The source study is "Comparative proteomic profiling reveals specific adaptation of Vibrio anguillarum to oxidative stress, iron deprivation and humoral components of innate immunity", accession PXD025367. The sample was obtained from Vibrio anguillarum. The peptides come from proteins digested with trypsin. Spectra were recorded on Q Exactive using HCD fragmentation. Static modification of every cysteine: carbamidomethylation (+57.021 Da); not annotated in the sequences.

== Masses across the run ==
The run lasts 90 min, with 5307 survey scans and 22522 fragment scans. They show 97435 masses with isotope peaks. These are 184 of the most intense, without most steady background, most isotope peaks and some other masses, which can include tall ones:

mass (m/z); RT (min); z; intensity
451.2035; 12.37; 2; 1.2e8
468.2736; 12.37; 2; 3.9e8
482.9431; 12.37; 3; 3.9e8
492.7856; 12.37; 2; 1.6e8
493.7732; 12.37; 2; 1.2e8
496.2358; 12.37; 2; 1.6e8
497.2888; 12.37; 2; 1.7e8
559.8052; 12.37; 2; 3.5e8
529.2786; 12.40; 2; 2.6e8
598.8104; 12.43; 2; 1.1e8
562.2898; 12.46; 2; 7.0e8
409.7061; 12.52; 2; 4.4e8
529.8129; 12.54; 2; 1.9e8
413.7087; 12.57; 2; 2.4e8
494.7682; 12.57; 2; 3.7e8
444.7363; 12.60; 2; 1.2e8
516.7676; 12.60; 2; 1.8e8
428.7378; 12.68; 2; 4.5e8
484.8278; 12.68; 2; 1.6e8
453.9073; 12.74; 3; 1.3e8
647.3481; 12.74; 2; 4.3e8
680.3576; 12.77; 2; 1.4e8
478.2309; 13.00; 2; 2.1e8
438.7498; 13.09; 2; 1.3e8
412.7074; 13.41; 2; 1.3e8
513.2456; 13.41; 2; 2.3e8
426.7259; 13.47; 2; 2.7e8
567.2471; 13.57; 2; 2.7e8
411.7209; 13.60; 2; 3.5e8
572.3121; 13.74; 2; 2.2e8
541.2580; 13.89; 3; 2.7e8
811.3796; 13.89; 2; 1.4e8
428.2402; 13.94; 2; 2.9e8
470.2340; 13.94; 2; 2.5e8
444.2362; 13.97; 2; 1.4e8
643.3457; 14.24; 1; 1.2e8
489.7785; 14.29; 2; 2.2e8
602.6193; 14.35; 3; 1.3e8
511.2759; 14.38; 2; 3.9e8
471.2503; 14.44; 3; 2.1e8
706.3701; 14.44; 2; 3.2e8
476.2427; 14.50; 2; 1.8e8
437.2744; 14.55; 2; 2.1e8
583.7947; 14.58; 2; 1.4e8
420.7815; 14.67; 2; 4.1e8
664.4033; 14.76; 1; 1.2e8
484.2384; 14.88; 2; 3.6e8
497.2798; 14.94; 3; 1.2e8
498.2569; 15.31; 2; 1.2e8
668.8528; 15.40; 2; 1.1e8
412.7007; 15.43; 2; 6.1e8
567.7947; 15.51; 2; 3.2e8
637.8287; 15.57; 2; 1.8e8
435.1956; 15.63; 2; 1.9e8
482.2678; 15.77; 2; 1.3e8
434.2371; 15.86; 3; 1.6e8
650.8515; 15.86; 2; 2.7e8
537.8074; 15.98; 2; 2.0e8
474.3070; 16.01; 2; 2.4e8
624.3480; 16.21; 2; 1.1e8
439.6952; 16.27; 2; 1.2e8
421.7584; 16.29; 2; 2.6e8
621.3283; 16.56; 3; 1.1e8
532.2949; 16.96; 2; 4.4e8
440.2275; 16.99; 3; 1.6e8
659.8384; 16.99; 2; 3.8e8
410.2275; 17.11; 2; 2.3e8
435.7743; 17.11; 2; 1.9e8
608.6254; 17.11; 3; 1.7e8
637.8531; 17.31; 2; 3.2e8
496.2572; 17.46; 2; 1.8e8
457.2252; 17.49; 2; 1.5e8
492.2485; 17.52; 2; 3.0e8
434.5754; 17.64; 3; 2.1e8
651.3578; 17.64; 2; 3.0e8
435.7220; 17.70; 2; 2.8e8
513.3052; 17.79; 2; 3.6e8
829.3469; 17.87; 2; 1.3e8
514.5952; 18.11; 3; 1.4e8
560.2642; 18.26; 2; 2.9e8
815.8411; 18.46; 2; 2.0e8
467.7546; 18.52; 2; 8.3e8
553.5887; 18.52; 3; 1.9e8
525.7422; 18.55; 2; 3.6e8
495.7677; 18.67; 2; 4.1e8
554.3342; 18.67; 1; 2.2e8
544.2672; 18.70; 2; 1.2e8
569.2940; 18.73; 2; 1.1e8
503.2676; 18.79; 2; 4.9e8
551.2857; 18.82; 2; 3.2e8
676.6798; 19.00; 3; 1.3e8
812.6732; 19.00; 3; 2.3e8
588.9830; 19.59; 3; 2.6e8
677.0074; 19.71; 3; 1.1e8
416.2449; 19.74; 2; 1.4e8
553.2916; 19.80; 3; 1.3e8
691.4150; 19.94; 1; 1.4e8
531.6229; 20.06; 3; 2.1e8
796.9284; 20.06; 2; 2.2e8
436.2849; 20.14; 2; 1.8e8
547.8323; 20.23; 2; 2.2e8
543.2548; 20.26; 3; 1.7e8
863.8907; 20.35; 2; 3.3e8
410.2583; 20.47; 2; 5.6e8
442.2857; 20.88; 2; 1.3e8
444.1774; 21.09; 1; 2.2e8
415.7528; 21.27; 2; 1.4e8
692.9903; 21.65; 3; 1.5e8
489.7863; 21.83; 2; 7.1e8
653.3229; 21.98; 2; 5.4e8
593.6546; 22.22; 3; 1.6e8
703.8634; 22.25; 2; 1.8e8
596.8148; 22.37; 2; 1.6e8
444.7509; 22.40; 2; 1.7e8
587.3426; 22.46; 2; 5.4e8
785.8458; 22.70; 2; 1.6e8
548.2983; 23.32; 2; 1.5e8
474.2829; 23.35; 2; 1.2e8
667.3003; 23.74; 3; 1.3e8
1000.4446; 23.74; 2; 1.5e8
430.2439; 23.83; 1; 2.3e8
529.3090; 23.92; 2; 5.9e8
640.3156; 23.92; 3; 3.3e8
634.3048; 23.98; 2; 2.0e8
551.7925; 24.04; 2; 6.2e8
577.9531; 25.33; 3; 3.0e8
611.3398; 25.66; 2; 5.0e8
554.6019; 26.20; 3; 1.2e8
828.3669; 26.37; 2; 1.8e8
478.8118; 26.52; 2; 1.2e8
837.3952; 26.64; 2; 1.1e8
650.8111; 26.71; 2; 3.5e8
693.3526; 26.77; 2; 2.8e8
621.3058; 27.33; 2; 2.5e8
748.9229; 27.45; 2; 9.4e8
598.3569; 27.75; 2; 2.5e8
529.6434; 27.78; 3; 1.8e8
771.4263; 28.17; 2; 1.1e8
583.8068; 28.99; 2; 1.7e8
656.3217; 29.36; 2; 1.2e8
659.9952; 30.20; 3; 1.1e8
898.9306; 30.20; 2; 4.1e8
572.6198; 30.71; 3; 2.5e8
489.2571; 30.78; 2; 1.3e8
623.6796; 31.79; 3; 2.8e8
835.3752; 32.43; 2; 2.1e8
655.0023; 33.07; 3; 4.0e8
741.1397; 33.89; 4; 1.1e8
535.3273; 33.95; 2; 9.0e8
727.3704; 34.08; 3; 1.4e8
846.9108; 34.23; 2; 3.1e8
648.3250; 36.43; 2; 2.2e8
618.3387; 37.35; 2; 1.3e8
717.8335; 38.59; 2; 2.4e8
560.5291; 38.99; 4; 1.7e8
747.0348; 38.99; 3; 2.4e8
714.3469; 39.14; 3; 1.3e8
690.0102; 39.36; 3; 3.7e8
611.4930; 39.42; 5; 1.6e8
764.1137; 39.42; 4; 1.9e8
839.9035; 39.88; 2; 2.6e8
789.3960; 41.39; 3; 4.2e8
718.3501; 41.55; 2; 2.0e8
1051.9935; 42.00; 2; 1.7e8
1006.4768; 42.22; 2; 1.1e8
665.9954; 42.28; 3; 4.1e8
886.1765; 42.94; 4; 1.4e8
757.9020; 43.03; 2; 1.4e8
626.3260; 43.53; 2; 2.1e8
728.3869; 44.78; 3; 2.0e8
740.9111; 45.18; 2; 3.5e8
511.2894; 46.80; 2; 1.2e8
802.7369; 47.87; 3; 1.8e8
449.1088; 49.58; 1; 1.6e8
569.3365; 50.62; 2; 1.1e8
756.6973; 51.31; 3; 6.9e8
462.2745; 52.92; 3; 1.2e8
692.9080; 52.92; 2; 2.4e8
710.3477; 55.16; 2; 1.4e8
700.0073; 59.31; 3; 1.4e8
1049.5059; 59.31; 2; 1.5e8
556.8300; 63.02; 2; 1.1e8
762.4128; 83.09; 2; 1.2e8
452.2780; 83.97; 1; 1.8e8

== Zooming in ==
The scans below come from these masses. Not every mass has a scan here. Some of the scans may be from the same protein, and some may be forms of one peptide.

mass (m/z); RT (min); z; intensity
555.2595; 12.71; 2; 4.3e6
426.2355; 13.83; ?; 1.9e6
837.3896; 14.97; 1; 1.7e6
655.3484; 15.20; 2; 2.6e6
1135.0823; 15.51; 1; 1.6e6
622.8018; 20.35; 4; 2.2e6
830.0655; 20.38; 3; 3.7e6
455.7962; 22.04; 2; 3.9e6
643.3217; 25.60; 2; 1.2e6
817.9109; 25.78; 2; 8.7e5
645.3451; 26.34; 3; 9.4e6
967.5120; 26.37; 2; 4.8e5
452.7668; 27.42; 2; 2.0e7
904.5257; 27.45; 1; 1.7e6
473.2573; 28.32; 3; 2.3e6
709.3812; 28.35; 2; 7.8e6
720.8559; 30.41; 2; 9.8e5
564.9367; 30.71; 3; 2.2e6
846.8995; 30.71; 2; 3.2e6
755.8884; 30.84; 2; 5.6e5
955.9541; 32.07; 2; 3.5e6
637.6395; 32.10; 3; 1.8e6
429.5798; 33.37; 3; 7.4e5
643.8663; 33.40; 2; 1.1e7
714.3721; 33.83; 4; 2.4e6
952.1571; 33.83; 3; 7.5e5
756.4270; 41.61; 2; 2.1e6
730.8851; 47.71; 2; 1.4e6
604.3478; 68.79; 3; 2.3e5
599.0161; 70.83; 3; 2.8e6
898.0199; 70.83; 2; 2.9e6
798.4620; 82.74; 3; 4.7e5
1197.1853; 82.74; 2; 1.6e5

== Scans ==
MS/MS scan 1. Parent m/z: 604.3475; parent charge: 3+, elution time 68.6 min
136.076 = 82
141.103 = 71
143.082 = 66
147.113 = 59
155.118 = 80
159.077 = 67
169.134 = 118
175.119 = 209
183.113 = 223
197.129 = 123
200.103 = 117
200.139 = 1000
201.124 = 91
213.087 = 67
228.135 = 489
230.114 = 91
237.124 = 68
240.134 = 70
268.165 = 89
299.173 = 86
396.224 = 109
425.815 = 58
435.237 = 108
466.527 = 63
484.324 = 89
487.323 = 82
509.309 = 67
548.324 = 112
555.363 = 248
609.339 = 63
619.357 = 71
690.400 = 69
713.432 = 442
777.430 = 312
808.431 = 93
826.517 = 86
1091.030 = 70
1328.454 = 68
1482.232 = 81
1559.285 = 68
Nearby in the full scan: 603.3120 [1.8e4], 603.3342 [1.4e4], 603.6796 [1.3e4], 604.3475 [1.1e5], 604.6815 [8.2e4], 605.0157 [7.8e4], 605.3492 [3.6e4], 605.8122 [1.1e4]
Ion assignments:
175.12,y1+ +R
435.24,y3+ +M(ox)L
548.32,y4+ +L
619.36,y5+ +A
690.40,y6+ +A
777.43,y7+ +S
228.14,b2+ +NI
299.17,b3+ +A
609.34,b6+ +NPV
808.43,b8+ +AQ
484.32,y4-CH4SO+
555.36,y5-CH4SO+
713.43,y7-CH4SO+
826.52,y8-CH4SO+
200.14,a2+
143.08,int(AA)
159.08,int(SA)
169.13,int(PV-CO)
183.11,int(LS-H2O)
197.13,int(PV)
200.10,int(AQ)
201.12,int(LS)
230.11,int(SAA)
268.17,int(PVA)
396.22,int(IANP)
509.31,int(PVAQI)
Potential peptides:
- NIANPVAQILSAALM(ox)LR (confidence 99%)

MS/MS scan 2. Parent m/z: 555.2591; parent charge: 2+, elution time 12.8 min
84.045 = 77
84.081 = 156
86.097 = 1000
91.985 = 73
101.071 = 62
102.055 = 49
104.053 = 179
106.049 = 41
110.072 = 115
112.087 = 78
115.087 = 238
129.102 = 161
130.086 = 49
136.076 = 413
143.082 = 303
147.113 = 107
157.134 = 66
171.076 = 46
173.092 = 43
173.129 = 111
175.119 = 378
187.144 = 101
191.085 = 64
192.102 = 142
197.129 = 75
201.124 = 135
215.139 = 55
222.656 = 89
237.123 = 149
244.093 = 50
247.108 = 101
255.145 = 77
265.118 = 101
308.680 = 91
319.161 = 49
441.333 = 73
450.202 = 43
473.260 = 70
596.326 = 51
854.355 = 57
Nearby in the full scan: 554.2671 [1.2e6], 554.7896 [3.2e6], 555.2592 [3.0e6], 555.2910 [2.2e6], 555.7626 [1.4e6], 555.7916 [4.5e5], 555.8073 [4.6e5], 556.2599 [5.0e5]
Ion assignments:
147.11,y1+ +K
319.16,y3+ +GD
450.20,y4+ +M
854.36,y8+
143.08,b2+ +AA
129.10,y1-H2O+
130.09,y1-NH3+
115.09,a2+
84.05,Imm-E-H2O
84.08,Imm-K-NH3
86.10,Imm-L/I
102.06,Imm-E
104.05,Imm-M
Potential peptides:
- AALSTSEMGDK (confidence 90%)

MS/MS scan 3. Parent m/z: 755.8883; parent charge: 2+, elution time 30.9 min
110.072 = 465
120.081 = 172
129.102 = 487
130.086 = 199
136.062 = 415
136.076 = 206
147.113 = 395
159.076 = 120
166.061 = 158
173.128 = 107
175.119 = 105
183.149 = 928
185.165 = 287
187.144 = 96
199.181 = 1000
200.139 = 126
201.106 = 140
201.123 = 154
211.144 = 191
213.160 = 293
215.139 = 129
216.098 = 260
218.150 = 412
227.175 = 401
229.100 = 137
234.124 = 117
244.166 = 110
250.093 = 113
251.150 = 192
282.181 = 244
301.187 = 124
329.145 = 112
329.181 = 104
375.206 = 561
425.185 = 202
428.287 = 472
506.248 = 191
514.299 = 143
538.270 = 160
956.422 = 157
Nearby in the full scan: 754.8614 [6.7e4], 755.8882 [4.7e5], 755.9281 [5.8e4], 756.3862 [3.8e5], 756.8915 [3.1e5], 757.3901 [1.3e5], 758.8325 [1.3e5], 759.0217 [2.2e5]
Ion assignments:
147.11,y1+ +K
375.21,y3+ +PM
506.25,y4+ +M
956.42,y8+
227.18,b2+ +IL
129.10,y1-H2O+
130.09,y1-NH3+
199.18,a2+
216.10,int(TGG)
329.18,int(LTGG)
136.08,Imm-Y
Potential peptides:
- ILTGGLSYAEMPMK (confidence 90%)

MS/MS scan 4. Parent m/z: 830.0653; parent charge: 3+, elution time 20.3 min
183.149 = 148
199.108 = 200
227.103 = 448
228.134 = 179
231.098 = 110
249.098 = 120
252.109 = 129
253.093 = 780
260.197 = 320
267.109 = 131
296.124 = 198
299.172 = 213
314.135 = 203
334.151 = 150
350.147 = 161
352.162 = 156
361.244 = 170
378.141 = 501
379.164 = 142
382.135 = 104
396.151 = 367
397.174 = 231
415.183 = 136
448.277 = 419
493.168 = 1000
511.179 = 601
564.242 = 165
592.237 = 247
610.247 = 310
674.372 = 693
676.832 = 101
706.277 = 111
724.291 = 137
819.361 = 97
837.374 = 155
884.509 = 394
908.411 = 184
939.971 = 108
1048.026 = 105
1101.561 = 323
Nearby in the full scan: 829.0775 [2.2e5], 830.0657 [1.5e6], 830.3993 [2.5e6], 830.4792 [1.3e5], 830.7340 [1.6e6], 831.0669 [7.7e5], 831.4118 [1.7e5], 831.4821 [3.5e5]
Ion assignments:
260.20,y2+ +IK
361.24,y3+ +T
448.28,y4+ +S
674.37,y6+ +PE
884.51,y8+ +PL
1101.56,y10+ +GC
676.83,y12++ +NH
939.97,y18++
396.15,b3+ +EEH
511.18,b4+ +D
610.25,b5+ +V
724.29,b7+ +GG
837.37,b8+ +I
908.41,b9+ +A
378.14,b3-H2O+
493.17,b4-H2O+
592.24,b5-H2O+
706.28,b7-H2O+
819.36,b8-H2O+
231.10,a2+
199.11,int(PE-CO)
227.10,int(PE)
228.13,int(GGI)
249.10,int(EH-H2O)
252.11,int(NH)
253.09,int(HD)
267.11,int(EH)
296.12,int(PES-H2O)
299.17,int(GGIA)
314.14,int(PES)
352.16,int(HDV)
382.14,int(EHD)
415.18,int(PEST)
Potential peptides:
- EEHDVGGIAIDNHGCPLPESTIK (confidence 98%)

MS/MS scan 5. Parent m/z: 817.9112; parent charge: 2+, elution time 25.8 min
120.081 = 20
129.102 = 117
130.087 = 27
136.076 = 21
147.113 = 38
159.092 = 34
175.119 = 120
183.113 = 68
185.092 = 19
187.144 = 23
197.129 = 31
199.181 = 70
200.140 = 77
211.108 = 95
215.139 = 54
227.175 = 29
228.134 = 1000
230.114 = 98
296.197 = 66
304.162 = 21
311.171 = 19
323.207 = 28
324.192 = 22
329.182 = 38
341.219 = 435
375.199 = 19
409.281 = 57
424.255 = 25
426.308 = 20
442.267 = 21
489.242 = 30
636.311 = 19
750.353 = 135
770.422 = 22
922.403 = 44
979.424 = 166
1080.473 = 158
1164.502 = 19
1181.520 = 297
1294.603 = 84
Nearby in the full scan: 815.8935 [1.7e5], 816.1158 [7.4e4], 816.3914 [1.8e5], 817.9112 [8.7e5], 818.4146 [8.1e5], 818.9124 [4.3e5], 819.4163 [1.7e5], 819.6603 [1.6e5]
Ion assignments:
175.12,y1+ +R
304.16,y2+ +E
375.20,y3+ +A
489.24,y4+ +N
636.31,y5+ +F
750.35,y6+ +N
922.40,y8+ +GD
979.42,y9+ +G
1080.47,y10+ +T
1181.52,y11+ +T
1294.60,y12+ +I
228.13,b2+ +LN
341.22,b3+ +L
1164.50,y11-NH3+
211.11,b2-NH3+
323.21,b3-H2O+
324.19,b3-NH3+
200.14,a2+
187.14,int(IT-CO)
197.13,int(IT-H2O)
199.18,int(LI-CO)
215.14,int(IT)
227.18,int(LI)
442.27,int(NLIT)
120.08,Imm-F
Potential peptides:
- LNLITTGGDNFNAER (confidence 99%)

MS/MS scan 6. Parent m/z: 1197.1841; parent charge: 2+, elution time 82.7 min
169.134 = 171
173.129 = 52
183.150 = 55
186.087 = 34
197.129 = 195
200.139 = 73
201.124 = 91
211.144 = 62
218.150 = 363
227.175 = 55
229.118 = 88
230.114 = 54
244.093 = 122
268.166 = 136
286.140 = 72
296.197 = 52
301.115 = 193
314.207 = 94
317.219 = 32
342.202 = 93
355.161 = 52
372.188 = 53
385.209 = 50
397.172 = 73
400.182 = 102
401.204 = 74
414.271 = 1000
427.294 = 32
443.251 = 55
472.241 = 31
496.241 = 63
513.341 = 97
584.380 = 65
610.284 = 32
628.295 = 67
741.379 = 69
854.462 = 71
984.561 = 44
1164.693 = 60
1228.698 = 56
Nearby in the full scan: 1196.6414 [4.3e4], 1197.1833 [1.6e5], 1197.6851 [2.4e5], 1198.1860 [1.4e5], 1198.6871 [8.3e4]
Ion assignments:
218.15,y2+ +AK
317.22,y3+ +V
414.27,y4+ +P
513.34,y5+ +V
584.38,y6+ +A
244.09,b2+ +DQ
301.12,b3+ +G
400.18,b4+ +V
628.30,b6+ +EV
741.38,b7+ +L
854.46,b8+ +L
200.14,y2-H2O+
201.12,y2-NH3+
610.28,b6-H2O+
372.19,a4+
169.13,int(VP-CO)
186.09,int(QG)
197.13,int(VP)
227.18,int(LL)
229.12,int(VE)
268.17,int(AVP)
286.14,int(GVE)
296.20,int(VPV)
342.20,int(EVL)
385.21,int(GVEV)
401.20,int(LADT)
443.25,int(LLTD)
Potential peptides:
- DQGVEVLLLTDLLADTLAVPVAK (confidence 99%)

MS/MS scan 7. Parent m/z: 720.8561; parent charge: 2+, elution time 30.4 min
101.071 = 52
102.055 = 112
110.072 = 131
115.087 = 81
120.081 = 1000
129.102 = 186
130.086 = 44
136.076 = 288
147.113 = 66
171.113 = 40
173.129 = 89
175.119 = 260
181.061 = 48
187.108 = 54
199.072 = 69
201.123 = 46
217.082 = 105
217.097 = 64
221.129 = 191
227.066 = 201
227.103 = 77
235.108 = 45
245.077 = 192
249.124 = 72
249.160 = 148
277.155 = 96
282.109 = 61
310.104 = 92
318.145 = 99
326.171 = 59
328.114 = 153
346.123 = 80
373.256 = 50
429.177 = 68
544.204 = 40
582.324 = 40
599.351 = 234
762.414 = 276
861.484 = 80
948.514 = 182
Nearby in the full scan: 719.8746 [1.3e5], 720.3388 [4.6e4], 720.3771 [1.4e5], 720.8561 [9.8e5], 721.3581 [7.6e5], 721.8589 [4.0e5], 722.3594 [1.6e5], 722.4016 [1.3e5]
Ion assignments:
175.12,y1+ +R
373.26,y3+ +VV
599.35,y5+ +PE
762.41,y6+ +Y
861.48,y7+ +V
948.51,y8+ +S
245.08,b2+ +ED
346.12,b3+ +T
582.32,y5-NH3+
227.07,b2-H2O+
328.11,b3-H2O+
102.06,a1+
217.08,a2+
187.11,int(SV)
217.10,int(FS-H2O)
221.13,int(TF-CO)
227.10,int(PE)
235.11,int(FS)
249.12,int(TF)
326.17,int(PEV)
120.08,Imm-F
136.08,Imm-Y
Potential peptides:
- EDTFSVYPEVVR (confidence 99%)

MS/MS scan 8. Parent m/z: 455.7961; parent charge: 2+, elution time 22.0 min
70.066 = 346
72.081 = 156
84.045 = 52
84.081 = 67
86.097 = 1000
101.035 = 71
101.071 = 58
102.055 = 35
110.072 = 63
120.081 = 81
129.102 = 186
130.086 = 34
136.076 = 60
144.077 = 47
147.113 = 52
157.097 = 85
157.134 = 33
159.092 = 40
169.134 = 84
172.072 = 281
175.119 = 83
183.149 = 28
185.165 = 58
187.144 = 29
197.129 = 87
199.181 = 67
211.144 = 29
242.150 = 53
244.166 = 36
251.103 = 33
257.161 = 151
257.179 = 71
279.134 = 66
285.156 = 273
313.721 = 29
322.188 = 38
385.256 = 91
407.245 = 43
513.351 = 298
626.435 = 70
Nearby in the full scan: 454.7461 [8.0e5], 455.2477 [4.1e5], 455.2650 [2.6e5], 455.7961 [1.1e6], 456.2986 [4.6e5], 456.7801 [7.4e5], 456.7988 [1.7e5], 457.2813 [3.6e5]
Ion assignments:
147.11,y1+ +K
513.35,y4+ +PLR
257.18,y4++
626.44,y5+ +L
313.72,y5++
101.04,b1+ +(carb)-G
172.07,b2+ +A
285.16,b3+ +L
129.10,y1-H2O+
130.09,y1-NH3+
144.08,a2+
257.16,a3+
183.15,int(LP-CO)
211.14,int(LP)
70.07,Imm-P
84.08,Imm-K-NH3
86.10,Imm-L/I
Potential peptides:
- (carb)-GALLPLRK (confidence 80%)

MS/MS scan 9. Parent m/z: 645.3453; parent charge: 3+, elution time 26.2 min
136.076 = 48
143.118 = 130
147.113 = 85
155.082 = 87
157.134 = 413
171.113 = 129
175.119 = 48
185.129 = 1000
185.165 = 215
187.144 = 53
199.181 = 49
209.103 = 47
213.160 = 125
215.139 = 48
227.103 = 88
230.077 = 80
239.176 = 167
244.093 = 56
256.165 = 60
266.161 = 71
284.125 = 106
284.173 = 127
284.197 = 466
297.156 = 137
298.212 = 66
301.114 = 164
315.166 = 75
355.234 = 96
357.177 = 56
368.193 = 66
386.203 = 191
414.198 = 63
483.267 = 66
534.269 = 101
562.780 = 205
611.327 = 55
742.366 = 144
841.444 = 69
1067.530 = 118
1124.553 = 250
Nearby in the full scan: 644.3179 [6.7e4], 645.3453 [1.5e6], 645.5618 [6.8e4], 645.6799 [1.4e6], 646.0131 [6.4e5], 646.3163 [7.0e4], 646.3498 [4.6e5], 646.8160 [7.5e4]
Ion assignments:
147.11,y1+ +K
284.17,y2+ +H
483.27,y4+ +QA
611.33,y5+ +Q
742.37,y6+ +M
841.44,y7+ +V
1067.53,y9+ +PE
534.27,y9++
1124.55,y10+ +G
562.78,y10++
185.13,b2+ +IA
284.20,b3+ +V
266.16,y2-H2O+
157.13,a2+
143.12,int(AV-CO)
155.08,int(GP)
171.11,int(AV)
185.17,int(VL-CO)
209.10,int(AH)
213.16,int(VL)
227.10,int(PE)
230.08,int(GDG)
244.09,int(AGD)
284.13,int(GPE)
301.11,int(AGDG)
355.23,int(AVLA)
357.18,int(LAGD)
Potential peptides:
- IAVLAGDGIGPEVMQQAHK (confidence 99%)

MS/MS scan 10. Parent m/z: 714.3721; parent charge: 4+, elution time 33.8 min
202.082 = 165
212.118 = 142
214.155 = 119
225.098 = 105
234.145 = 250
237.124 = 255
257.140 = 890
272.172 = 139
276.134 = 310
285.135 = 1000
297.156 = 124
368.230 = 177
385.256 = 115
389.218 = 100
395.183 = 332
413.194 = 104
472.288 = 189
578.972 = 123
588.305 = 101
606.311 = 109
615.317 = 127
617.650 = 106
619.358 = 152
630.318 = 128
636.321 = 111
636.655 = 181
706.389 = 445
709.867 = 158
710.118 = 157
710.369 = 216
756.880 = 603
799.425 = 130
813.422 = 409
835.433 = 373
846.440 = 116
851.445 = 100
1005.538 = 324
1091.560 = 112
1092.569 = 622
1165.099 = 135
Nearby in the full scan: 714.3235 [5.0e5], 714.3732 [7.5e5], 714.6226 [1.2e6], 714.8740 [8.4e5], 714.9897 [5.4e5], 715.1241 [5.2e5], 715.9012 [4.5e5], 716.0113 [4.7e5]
Ion assignments:
385.26,y3+ +PLR
472.29,y4+ +S
619.36,y5+ +F
706.39,y6+ +S
835.43,y7+ +E
1005.54,y9+ +GL
1092.57,y10+ +S
615.32,y11++ +H
1091.56,y19++
1165.10,y20++ +F
285.14,b2+ +HF
413.19,b3+ +Q
756.88,b12++
813.42,b13++ +I
588.31,b14+++ +H
636.32,b16+++ +SG
368.23,y3-NH3+
606.31,y11-H2O++
395.18,b3-H2O+
257.14,a2+
709.87,p-H2O++++
710.12,p-NH3++++
225.10,int(HS)
276.13,int(FQ)
297.16,int(PAQ)
389.22,int(FQL)
636.66,b16+++ M+1
710.37,p-NH3++++ M+1
Potential peptides:
- HFQLFCNLRPAQIHSGLESFSPLR (confidence 99%)

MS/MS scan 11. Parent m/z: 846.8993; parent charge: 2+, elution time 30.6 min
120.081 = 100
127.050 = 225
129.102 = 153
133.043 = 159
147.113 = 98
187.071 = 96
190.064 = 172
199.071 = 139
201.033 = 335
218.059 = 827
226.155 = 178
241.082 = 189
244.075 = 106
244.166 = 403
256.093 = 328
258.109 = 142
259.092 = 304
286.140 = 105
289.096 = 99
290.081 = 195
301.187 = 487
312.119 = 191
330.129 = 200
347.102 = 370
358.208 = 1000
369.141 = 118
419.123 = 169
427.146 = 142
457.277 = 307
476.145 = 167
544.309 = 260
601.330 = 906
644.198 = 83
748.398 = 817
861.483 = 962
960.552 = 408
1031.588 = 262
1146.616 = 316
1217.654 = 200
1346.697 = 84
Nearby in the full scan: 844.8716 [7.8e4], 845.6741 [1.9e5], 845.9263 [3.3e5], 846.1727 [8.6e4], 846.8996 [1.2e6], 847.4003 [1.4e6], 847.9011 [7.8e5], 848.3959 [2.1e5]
Ion assignments:
147.11,y1+ +K
244.17,y2+ +P
301.19,y3+ +G
358.21,y4+ +G
457.28,y5+ +V
544.31,y6+ +S
601.33,y7+ +G
748.40,y8+ +F
861.48,y9+ +L
960.55,y10+ +V
1031.59,y11+ +A
1146.62,y12+ +D
1217.65,y13+ +A
1346.70,y14+ +E
218.06,b2+ +GC
347.10,b3+ +E
476.15,b4+ +E
129.10,y1-H2O+
226.16,y2-H2O+
644.20,b6-H2O+
190.06,a2+
187.07,int(AD)
241.08,int(EE-H2O)
258.11,int(ADA)
259.09,int(EE)
286.14,int(DAV)
290.08,int(CE)
312.12,int(EEA-H2O)
330.13,int(EEA)
419.12,int(CEE)
120.08,Imm-F
133.04,Imm-C(cam)
Potential peptides:
- GCEEADAVLFGSVGGPK (confidence 99%)

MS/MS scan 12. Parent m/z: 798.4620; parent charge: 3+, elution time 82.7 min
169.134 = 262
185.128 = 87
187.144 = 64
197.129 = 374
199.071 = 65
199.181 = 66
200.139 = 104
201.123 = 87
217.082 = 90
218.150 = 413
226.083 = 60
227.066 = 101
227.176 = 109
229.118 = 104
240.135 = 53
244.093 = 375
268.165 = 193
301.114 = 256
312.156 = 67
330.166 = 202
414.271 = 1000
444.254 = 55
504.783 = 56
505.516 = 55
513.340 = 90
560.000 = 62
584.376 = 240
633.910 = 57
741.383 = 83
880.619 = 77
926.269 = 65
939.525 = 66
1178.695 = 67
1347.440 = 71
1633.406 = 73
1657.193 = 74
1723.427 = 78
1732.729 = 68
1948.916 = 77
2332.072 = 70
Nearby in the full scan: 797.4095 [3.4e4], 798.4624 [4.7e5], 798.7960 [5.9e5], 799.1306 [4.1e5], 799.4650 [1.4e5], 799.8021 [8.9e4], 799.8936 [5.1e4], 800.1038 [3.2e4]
Same neutral mass as scan 6, in a different charge state and at about the same time. The peaks in common include scan 6's b2+, b3+, b7+, y2+, y4+, y5+ and y6+.
Ion assignments:
218.15,y2+ +AK
414.27,y4+ +PV
513.34,y5+ +V
584.38,y6+ +A
244.09,b2+ +DQ
301.11,b3+ +G
741.38,b7+
200.14,y2-H2O+
201.12,y2-NH3+
226.08,b2-H2O+
227.07,b2-NH3+
169.13,int(VP-CO)
185.13,int(LA)
197.13,int(VP)
199.07,int(TD-H2O)
199.18,int(LL-CO)
217.08,int(TD)
227.18,int(LL)
229.12,int(VE)
268.17,int(AVP)
312.16,int(LTD-H2O)
330.17,int(LTD)
Potential peptides:
- DQGVEVLLLTDLLADTLAVPVAK (confidence 90%)

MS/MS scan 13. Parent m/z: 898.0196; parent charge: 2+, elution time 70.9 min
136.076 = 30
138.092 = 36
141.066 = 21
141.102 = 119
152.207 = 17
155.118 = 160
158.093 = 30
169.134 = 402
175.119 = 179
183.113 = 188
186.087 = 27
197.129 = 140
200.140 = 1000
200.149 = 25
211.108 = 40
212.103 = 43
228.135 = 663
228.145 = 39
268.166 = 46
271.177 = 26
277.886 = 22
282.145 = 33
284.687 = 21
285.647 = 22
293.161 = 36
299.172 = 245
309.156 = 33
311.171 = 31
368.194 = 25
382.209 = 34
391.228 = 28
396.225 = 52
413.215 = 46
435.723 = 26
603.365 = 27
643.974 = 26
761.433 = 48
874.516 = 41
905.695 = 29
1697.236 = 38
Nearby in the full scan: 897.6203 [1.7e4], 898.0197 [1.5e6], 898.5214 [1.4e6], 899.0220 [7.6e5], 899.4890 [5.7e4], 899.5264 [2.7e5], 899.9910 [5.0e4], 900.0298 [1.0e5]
Compared with scan 1, this peptide measures about 16.00 Da lighter. The peaks in common include scan 1's b2+, b3+ and y1+. Shifted by that mass: that scan's y5+ to 603.37, y7+ to 761.43.
Ion assignments:
175.12,y1+ +R
603.37,y5+
761.43,y7+ +SA
874.52,y8+ +L
228.14,b2+ +NI
299.17,b3+ +A
413.22,b4+ +N
158.09,y1-NH3+
211.11,b2-NH3+
282.15,b3-NH3+
200.14,a2+
271.18,a3+
169.13,int(PV-CO)
186.09,int(AN)
197.13,int(PV)
212.10,int(NP)
268.17,int(PVA)
311.17,int(NPV)
382.21,int(ANPV)
396.23,int(IANP)
Potential peptides:
- NIANPVAQILSAALMLR (confidence 90%)

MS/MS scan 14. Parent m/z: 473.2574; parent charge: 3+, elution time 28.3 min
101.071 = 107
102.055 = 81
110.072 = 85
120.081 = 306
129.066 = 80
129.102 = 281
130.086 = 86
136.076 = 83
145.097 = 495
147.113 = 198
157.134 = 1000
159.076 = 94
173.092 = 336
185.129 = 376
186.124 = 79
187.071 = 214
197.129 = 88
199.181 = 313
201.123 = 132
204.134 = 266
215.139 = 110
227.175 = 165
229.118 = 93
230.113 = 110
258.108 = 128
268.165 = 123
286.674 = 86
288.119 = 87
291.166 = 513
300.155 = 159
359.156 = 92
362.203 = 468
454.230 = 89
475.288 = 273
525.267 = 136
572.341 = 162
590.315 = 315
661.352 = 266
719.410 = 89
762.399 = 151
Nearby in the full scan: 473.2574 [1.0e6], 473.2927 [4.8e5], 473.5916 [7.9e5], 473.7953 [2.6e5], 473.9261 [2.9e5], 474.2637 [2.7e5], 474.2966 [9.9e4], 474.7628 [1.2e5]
Ion assignments:
147.11,y1+ +K
204.13,y2+ +G
291.17,y3+ +S
362.20,y4+ +A
475.29,y5+ +L
590.32,y6+ +D
661.35,y7+ +A
762.40,y8+ +T
185.13,b2+ +AL
129.10,y1-H2O+
130.09,y1-NH3+
186.12,y2-H2O+
173.09,y4-NH3++
268.17,b3-H2O+
525.27,b6-H2O+
157.13,a2+
101.07,int(AG-CO)
129.07,int(AG)
159.08,int(AS)
187.07,int(GE)
197.13,int(LT-H2O)
201.12,int(DL-CO)
215.14,int(LT)
229.12,int(DL)
230.11,int(TAG)
258.11,int(AGE)
288.12,int(TAD)
300.16,int(GEL)
359.16,int(TAGE)
102.06,Imm-E
Potential peptides:
- ALTAGELTADLASGK (confidence 99%)

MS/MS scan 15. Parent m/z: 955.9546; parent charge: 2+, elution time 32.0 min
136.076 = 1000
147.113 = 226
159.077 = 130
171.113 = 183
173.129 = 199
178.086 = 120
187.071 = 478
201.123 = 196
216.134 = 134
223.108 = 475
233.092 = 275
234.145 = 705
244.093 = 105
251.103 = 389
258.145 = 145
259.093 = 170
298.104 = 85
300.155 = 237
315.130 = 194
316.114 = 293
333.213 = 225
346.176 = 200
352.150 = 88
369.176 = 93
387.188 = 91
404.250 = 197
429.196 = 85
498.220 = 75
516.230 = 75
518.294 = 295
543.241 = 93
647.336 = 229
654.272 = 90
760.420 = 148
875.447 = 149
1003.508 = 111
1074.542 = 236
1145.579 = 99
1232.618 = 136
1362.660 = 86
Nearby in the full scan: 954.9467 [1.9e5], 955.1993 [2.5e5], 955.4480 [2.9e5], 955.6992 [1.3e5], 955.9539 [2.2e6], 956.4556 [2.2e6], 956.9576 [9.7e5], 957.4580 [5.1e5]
Ion assignments:
147.11,y1+ +K
234.15,y2+ +S
333.21,y3+ +V
404.25,y4+ +A
518.29,y5+ +N
647.34,y6+ +E
760.42,y7+ +I
875.45,y8+ +D
1003.51,y9+ +Q
1074.54,y10+ +A
1145.58,y11+ +A
1232.62,y12+ +S
251.10,b2+ +YS
216.13,y2-H2O+
233.09,b2-H2O+
346.18,b3-H2O+
223.11,a2+
159.08,int(SA)
171.11,int(LG)
173.13,int(SL-CO)
187.07,int(GE)
201.12,int(SL)
244.09,int(QD)
258.15,int(SLG)
259.09,int(EE)
298.10,int(GEE-H2O)
300.16,int(LGE)
315.13,int(AQD)
316.11,int(GEE)
387.19,int(SLGE)
429.20,int(LGEE)
136.08,Imm-Y
Potential peptides:
- YSLGEESAAQDIENAVSK (confidence 99%)

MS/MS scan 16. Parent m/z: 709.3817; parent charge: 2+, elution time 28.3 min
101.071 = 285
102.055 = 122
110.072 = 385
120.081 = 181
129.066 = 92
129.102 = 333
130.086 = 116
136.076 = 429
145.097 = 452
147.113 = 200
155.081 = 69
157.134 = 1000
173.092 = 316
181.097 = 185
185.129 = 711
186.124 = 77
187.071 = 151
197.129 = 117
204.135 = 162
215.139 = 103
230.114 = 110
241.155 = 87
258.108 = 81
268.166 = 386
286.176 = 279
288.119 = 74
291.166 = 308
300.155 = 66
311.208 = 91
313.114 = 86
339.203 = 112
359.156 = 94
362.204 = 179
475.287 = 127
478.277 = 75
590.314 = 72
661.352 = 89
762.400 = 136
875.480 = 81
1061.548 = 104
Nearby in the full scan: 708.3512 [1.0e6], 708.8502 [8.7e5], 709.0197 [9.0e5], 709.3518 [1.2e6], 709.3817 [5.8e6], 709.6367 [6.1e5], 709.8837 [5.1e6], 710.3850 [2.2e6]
Same neutral mass as scan 14, at another charge and at about the same time. The peaks in common include scan 14's y1+, y2+, y3+, y4+, y5+, y6+, y7+ and y8+.
Ion assignments:
147.11,y1+ +K
204.14,y2+ +G
291.17,y3+ +S
362.20,y4+ +A
475.29,y5+ +L
590.31,y6+ +D
661.35,y7+ +A
762.40,y8+ +T
875.48,y9+ +L
1061.55,y11+ +GE
185.13,b2+ +AL
286.18,b3+ +T
129.10,y1-H2O+
130.09,y1-NH3+
186.12,y2-H2O+
268.17,b3-H2O+
339.20,b4-H2O+
157.13,a2+
101.07,int(AG-CO)
129.07,int(AG)
145.10,int(TA-CO)
155.08,int(TA-H2O)
173.09,int(TA)
187.07,int(GE)
197.13,int(LT-H2O)
215.14,int(LT)
230.11,int(TAG)
258.11,int(AGE)
288.12,int(TAD)
300.16,int(GEL)
359.16,int(TAGE)
102.06,Imm-E
Potential peptides:
- ALTAGELTADLASGK (confidence 99%)

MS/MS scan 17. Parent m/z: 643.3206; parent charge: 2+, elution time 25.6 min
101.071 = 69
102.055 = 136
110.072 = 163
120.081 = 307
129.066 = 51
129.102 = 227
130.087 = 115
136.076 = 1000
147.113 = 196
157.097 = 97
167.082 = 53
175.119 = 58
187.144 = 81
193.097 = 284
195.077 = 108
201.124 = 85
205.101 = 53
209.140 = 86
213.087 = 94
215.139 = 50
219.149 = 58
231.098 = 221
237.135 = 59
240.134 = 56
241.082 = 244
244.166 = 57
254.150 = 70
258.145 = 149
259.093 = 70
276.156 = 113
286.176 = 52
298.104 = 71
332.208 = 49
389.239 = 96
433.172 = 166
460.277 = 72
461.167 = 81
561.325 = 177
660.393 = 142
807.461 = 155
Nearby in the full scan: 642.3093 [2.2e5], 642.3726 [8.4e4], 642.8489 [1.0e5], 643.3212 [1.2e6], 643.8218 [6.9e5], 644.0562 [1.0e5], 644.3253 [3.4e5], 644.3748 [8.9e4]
Ion assignments:
147.11,y1+ +K
276.16,y2+ +E
389.24,y3+ +I
460.28,y4+ +A
561.33,y5+ +T
660.39,y6+ +V
807.46,y7+ +F
259.09,b2+ +EE
129.10,y1-H2O+
130.09,y1-NH3+
258.15,y2-H2O+
241.08,b2-H2O+
298.10,b3-H2O+
461.17,b4-H2O+
102.06,a1+
231.10,a2+
201.12,int(VT)
286.18,int(TAI)
120.08,Imm-F
136.08,Imm-Y
Potential peptides:
- EEGYFVTAIEK (confidence 99%)

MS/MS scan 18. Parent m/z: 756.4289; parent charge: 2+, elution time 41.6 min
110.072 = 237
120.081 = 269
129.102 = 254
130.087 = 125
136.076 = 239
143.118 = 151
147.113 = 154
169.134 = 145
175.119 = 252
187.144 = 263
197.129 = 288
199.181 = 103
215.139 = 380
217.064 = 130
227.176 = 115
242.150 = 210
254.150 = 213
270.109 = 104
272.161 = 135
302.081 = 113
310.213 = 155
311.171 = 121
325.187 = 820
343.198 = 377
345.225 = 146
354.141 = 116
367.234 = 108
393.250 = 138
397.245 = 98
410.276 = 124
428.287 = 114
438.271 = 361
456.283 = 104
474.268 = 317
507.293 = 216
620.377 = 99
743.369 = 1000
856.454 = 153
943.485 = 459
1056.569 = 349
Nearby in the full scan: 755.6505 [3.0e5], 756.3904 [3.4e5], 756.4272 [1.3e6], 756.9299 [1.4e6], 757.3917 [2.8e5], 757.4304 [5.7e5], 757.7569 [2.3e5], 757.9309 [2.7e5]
Ion assignments:
175.12,y1+ +R
345.23,y3+ +LG
474.27,y4+ +E
743.37,y7+ +PGD
856.45,y8+ +I
943.49,y9+ +S
1056.57,y10+ +L
242.15,b3+ +AGI
343.20,b4+ +T
456.28,b5+ +I
325.19,b4-H2O+
438.27,b5-H2O+
428.29,a5+
187.14,int(IT-CO)
197.13,int(IT-H2O)
199.18,int(IL-CO)
215.14,int(IT)
227.18,int(IL)
254.15,int(GIT-H2O)
270.11,int(PGD)
272.16,int(GIT)
Potential peptides:
- AGITILSIPGDELGR (confidence 99%)

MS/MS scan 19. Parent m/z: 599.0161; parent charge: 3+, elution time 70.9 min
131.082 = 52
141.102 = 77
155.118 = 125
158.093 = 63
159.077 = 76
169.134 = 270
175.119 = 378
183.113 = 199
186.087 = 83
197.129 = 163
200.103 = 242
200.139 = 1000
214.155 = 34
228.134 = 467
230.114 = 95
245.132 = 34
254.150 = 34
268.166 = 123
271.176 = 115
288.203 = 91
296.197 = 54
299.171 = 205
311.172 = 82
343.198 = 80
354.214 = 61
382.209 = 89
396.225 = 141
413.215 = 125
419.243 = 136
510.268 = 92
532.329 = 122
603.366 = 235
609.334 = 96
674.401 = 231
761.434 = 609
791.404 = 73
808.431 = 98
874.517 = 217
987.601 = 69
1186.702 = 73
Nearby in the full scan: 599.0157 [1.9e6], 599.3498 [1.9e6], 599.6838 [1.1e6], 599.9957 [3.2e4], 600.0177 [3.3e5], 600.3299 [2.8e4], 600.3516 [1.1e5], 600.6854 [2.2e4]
The same neutral mass as scan 13, in a different charge state and at about the same time. The peaks in common include that scan's b2+, b3+, b4+, y1+, y5+, y7+ and y8+.
Ion assignments:
175.12,y1+ +R
288.20,y2+ +L
419.24,y3+ +M
532.33,y4+ +L
603.37,y5+ +A
674.40,y6+ +A
761.43,y7+ +S
874.52,y8+ +L
987.60,y9+ +I
1186.70,y11+ +AQ
228.13,b2+ +NI
299.17,b3+ +A
413.22,b4+ +N
510.27,b5+ +P
609.33,b6+ +V
808.43,b8+ +AQ
158.09,y1-NH3+
791.40,b8-NH3+
200.14,a2+
271.18,a3+
131.08,int(SA-CO)
159.08,int(SA)
169.13,int(PV-CO)
186.09,int(AN)
197.13,int(PV)
200.10,int(AQ)
230.11,int(SAA)
245.13,int(LM)
268.17,int(PVA)
311.17,int(NPV)
343.20,int(LSAA)
382.21,int(ANPV)
396.23,int(IANP)
Potential peptides:
- NIANPVAQILSAALMLR (confidence 99%)

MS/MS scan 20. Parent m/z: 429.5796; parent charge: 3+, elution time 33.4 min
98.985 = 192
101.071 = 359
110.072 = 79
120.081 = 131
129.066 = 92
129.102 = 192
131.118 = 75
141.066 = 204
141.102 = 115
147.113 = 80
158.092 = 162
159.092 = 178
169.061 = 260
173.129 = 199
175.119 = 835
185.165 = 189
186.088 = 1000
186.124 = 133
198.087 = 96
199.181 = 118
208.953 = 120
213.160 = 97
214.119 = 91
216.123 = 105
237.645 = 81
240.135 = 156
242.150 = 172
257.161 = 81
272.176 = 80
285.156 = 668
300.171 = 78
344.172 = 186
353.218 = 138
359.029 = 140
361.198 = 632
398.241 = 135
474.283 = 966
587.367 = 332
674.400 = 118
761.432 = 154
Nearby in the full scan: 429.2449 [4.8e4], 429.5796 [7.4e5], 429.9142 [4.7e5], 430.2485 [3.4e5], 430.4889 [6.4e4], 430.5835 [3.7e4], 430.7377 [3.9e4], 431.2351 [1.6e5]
Ion assignments:
175.12,y1+ +R
361.20,y2+ +W
474.28,y3+ +L
237.65,y3++
587.37,y4+ +I
674.40,y5+ +S
761.43,y6+ +S
186.09,b2+ +AN
285.16,b3+ +V
398.24,b4+ +L
344.17,y2-NH3+
169.06,b2-NH3+
158.09,a2+
257.16,a3+
185.17,int(VL-CO)
186.12,int(NV-CO)
213.16,int(VL)
214.12,int(NV)
242.15,int(LQ)
272.18,int(LW-CO)
300.17,int(LW)
101.07,Imm-Q
159.09,Imm-W
Potential peptides:
- ANVLQSSILWR (confidence 99%)

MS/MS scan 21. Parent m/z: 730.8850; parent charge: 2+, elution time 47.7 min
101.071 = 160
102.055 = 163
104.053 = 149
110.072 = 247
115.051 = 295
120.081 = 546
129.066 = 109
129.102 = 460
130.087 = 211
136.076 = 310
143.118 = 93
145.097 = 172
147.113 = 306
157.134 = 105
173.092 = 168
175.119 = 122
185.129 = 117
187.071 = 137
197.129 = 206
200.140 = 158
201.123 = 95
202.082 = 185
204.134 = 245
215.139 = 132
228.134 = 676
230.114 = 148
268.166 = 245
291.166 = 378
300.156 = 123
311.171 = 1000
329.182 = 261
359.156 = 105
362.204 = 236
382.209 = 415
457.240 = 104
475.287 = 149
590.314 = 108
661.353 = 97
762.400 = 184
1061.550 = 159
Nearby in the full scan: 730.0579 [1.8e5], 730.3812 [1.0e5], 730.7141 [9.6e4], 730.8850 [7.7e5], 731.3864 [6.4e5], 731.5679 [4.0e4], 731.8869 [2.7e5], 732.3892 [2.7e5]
Relative to scan 14, this peptide measures about 43.01 Da heavier. Recurring here: that scan's y1+, y2+, y3+, y4+, y5+, y6+, y7+ and y8+. Shifted by that mass: scan 14's b2+ to 228.13.
Ion assignments:
147.11,y1+ +K
204.13,y2+ +G
291.17,y3+ +S
362.20,y4+ +A
475.29,y5+ +L
590.31,y6+ +D
661.35,y7+ +A
762.40,y8+ +T
1061.55,y11+ +GEL
115.05,b1+ +(carb)-A
228.13,b2+ +L
329.18,b3+ +T
457.24,b5+ +AG
129.10,y1-H2O+
130.09,y1-NH3+
311.17,b3-H2O+
382.21,b4-H2O+
200.14,a2+
101.07,int(AG-CO)
129.07,int(AG)
145.10,int(TA-CO)
157.13,int(LA-CO)
173.09,int(TA)
185.13,int(LA)
187.07,int(GE)
197.13,int(LT-H2O)
215.14,int(LT)
230.11,int(TAG)
300.16,int(GEL)
359.16,int(TAGE)
102.06,Imm-E
Potential peptides:
- (carb)-ALTAGELTADLASGK (confidence 90%)

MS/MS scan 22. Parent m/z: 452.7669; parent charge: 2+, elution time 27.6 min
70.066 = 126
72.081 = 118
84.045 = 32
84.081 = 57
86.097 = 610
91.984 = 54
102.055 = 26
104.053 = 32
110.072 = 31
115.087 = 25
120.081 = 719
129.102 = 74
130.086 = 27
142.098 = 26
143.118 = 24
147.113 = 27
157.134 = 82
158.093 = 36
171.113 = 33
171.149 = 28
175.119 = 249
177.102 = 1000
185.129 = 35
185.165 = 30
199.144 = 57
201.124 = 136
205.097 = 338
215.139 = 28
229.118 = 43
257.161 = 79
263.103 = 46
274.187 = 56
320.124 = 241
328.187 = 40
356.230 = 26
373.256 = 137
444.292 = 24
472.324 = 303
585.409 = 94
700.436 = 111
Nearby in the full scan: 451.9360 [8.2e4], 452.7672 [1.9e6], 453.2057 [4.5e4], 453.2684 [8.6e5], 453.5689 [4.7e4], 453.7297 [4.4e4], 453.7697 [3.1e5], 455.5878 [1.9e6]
Ion assignments:
175.12,y1+ +R
274.19,y2+ +V
373.26,y3+ +V
472.32,y4+ +V
585.41,y5+ +I
700.44,y6+ +D
205.10,b2+ +GF
320.12,b3+ +D
158.09,y1-NH3+
257.16,y2-NH3+
356.23,y3-NH3+
177.10,a2+
171.15,int(VV-CO)
199.14,int(VV)
201.12,int(DI-CO)
229.12,int(DI)
263.10,int(FD)
328.19,int(DIV)
72.08,Imm-V
86.10,Imm-L/I
120.08,Imm-F
Potential peptides:
- GFDIVVVR (confidence 99%)

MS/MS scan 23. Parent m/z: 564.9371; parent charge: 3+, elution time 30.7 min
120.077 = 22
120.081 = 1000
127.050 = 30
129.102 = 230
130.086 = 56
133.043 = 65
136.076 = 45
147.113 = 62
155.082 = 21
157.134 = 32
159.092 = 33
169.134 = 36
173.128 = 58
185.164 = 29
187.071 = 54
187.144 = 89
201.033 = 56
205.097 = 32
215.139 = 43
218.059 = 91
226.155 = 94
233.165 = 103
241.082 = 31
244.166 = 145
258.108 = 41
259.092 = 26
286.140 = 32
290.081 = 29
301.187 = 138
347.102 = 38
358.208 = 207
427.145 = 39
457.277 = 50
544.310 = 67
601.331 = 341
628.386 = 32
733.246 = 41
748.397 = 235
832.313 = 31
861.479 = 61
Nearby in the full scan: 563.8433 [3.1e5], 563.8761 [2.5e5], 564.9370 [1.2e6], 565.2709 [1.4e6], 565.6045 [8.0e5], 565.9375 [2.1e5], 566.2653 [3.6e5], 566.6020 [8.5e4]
Same neutral mass as scan 11, in a different charge state and at about the same time. Shared peaks include that scan's y2+, y3+, y4+, y5+, y6+, y7+, y8+ and y9+.
Ion assignments:
147.11,y1+ +K
244.17,y2+ +P
301.19,y3+ +G
358.21,y4+ +G
457.28,y5+ +V
544.31,y6+ +S
601.33,y7+ +G
748.40,y8+ +F
861.48,y9+ +L
218.06,b2+ +GC
347.10,b3+ +E
733.25,b7+
832.31,b8+ +V
129.10,y1-H2O+
130.09,y1-NH3+
226.16,y2-H2O+
155.08,int(GP)
187.07,int(AD)
205.10,int(FG)
241.08,int(EE-H2O)
258.11,int(ADA)
259.09,int(EE)
286.14,int(DAV)
290.08,int(CE)
120.08,Imm-F
133.04,Imm-C(cam)
Potential peptides:
- GCEEADAVLFGSVGGPK (confidence 99%)

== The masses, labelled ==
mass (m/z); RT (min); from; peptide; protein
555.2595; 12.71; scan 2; AALSTSEMGDK; leuB
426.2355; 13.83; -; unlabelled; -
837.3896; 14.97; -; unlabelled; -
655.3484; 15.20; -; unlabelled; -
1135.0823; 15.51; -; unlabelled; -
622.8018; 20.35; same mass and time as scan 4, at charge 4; EEHDVGGIAIDNHGCPLPESTIK; leuB
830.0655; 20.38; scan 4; EEHDVGGIAIDNHGCPLPESTIK; leuB
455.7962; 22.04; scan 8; (carb)-GALLPLRK (uncertain); leuB, if the peptide is right
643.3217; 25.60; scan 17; EEGYFVTAIEK; arcA
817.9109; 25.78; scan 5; LNLITTGGDNFNAER; arcA
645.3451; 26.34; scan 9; IAVLAGDGIGPEVMQQAHK; leuB
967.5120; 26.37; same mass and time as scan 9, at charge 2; IAVLAGDGIGPEVMQQAHK; leuB
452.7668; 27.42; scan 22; GFDIVVVR; leuB
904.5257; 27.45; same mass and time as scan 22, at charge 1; GFDIVVVR; leuB
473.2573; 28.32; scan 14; ALTAGELTADLASGK; leuB
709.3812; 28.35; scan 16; ALTAGELTADLASGK; leuB
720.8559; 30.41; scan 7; EDTFSVYPEVVR; arcA
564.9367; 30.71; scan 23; GCEEADAVLFGSVGGPK; leuB
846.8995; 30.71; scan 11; GCEEADAVLFGSVGGPK; leuB
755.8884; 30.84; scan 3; ILTGGLSYAEMPMK; arcA
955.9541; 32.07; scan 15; YSLGEESAAQDIENAVSK; leuB
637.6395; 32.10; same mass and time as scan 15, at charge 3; YSLGEESAAQDIENAVSK; leuB
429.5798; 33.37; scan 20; ANVLQSSILWR; leuB
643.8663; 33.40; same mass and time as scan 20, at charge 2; ANVLQSSILWR; leuB
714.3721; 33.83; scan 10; HFQLFCNLRPAQIHSGLESFSPLR; leuB
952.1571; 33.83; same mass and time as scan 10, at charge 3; HFQLFCNLRPAQIHSGLESFSPLR; leuB
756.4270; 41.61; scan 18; AGITILSIPGDELGR; arcA
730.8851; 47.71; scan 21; (carb)-ALTAGELTADLASGK; leuB
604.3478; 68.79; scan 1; NIANPVAQILSAALM(ox)LR; leuB
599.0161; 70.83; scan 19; NIANPVAQILSAALMLR; leuB
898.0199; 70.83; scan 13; NIANPVAQILSAALMLR; leuB
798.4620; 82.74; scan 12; DQGVEVLLLTDLLADTLAVPVAK; arcA
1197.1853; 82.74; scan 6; DQGVEVLLLTDLLADTLAVPVAK; arcA

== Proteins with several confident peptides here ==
- Scans 1, 2, 4, 9, 10, 11, 13, 14, 15, 16, 19, 20, 21, 22 and 23: 10 peptides of 3-isopropylmalate dehydrogenase (leuB, A0AAW4AWN7). These scans cover residues 8-26, 42-81, 102-125, 132-139, 197-207 and 295-355 of its 363 residues. Scan 8 may belong here too.
- Scans 3, 5, 6, 7, 12, 17 and 18: 6 peptides of Arginine deiminase (arcA, A0AAW4ARX1). These scans cover residues 60-82, 118-131, 281-292, 312-322, 329-343 and 376-390 of its 407 residues.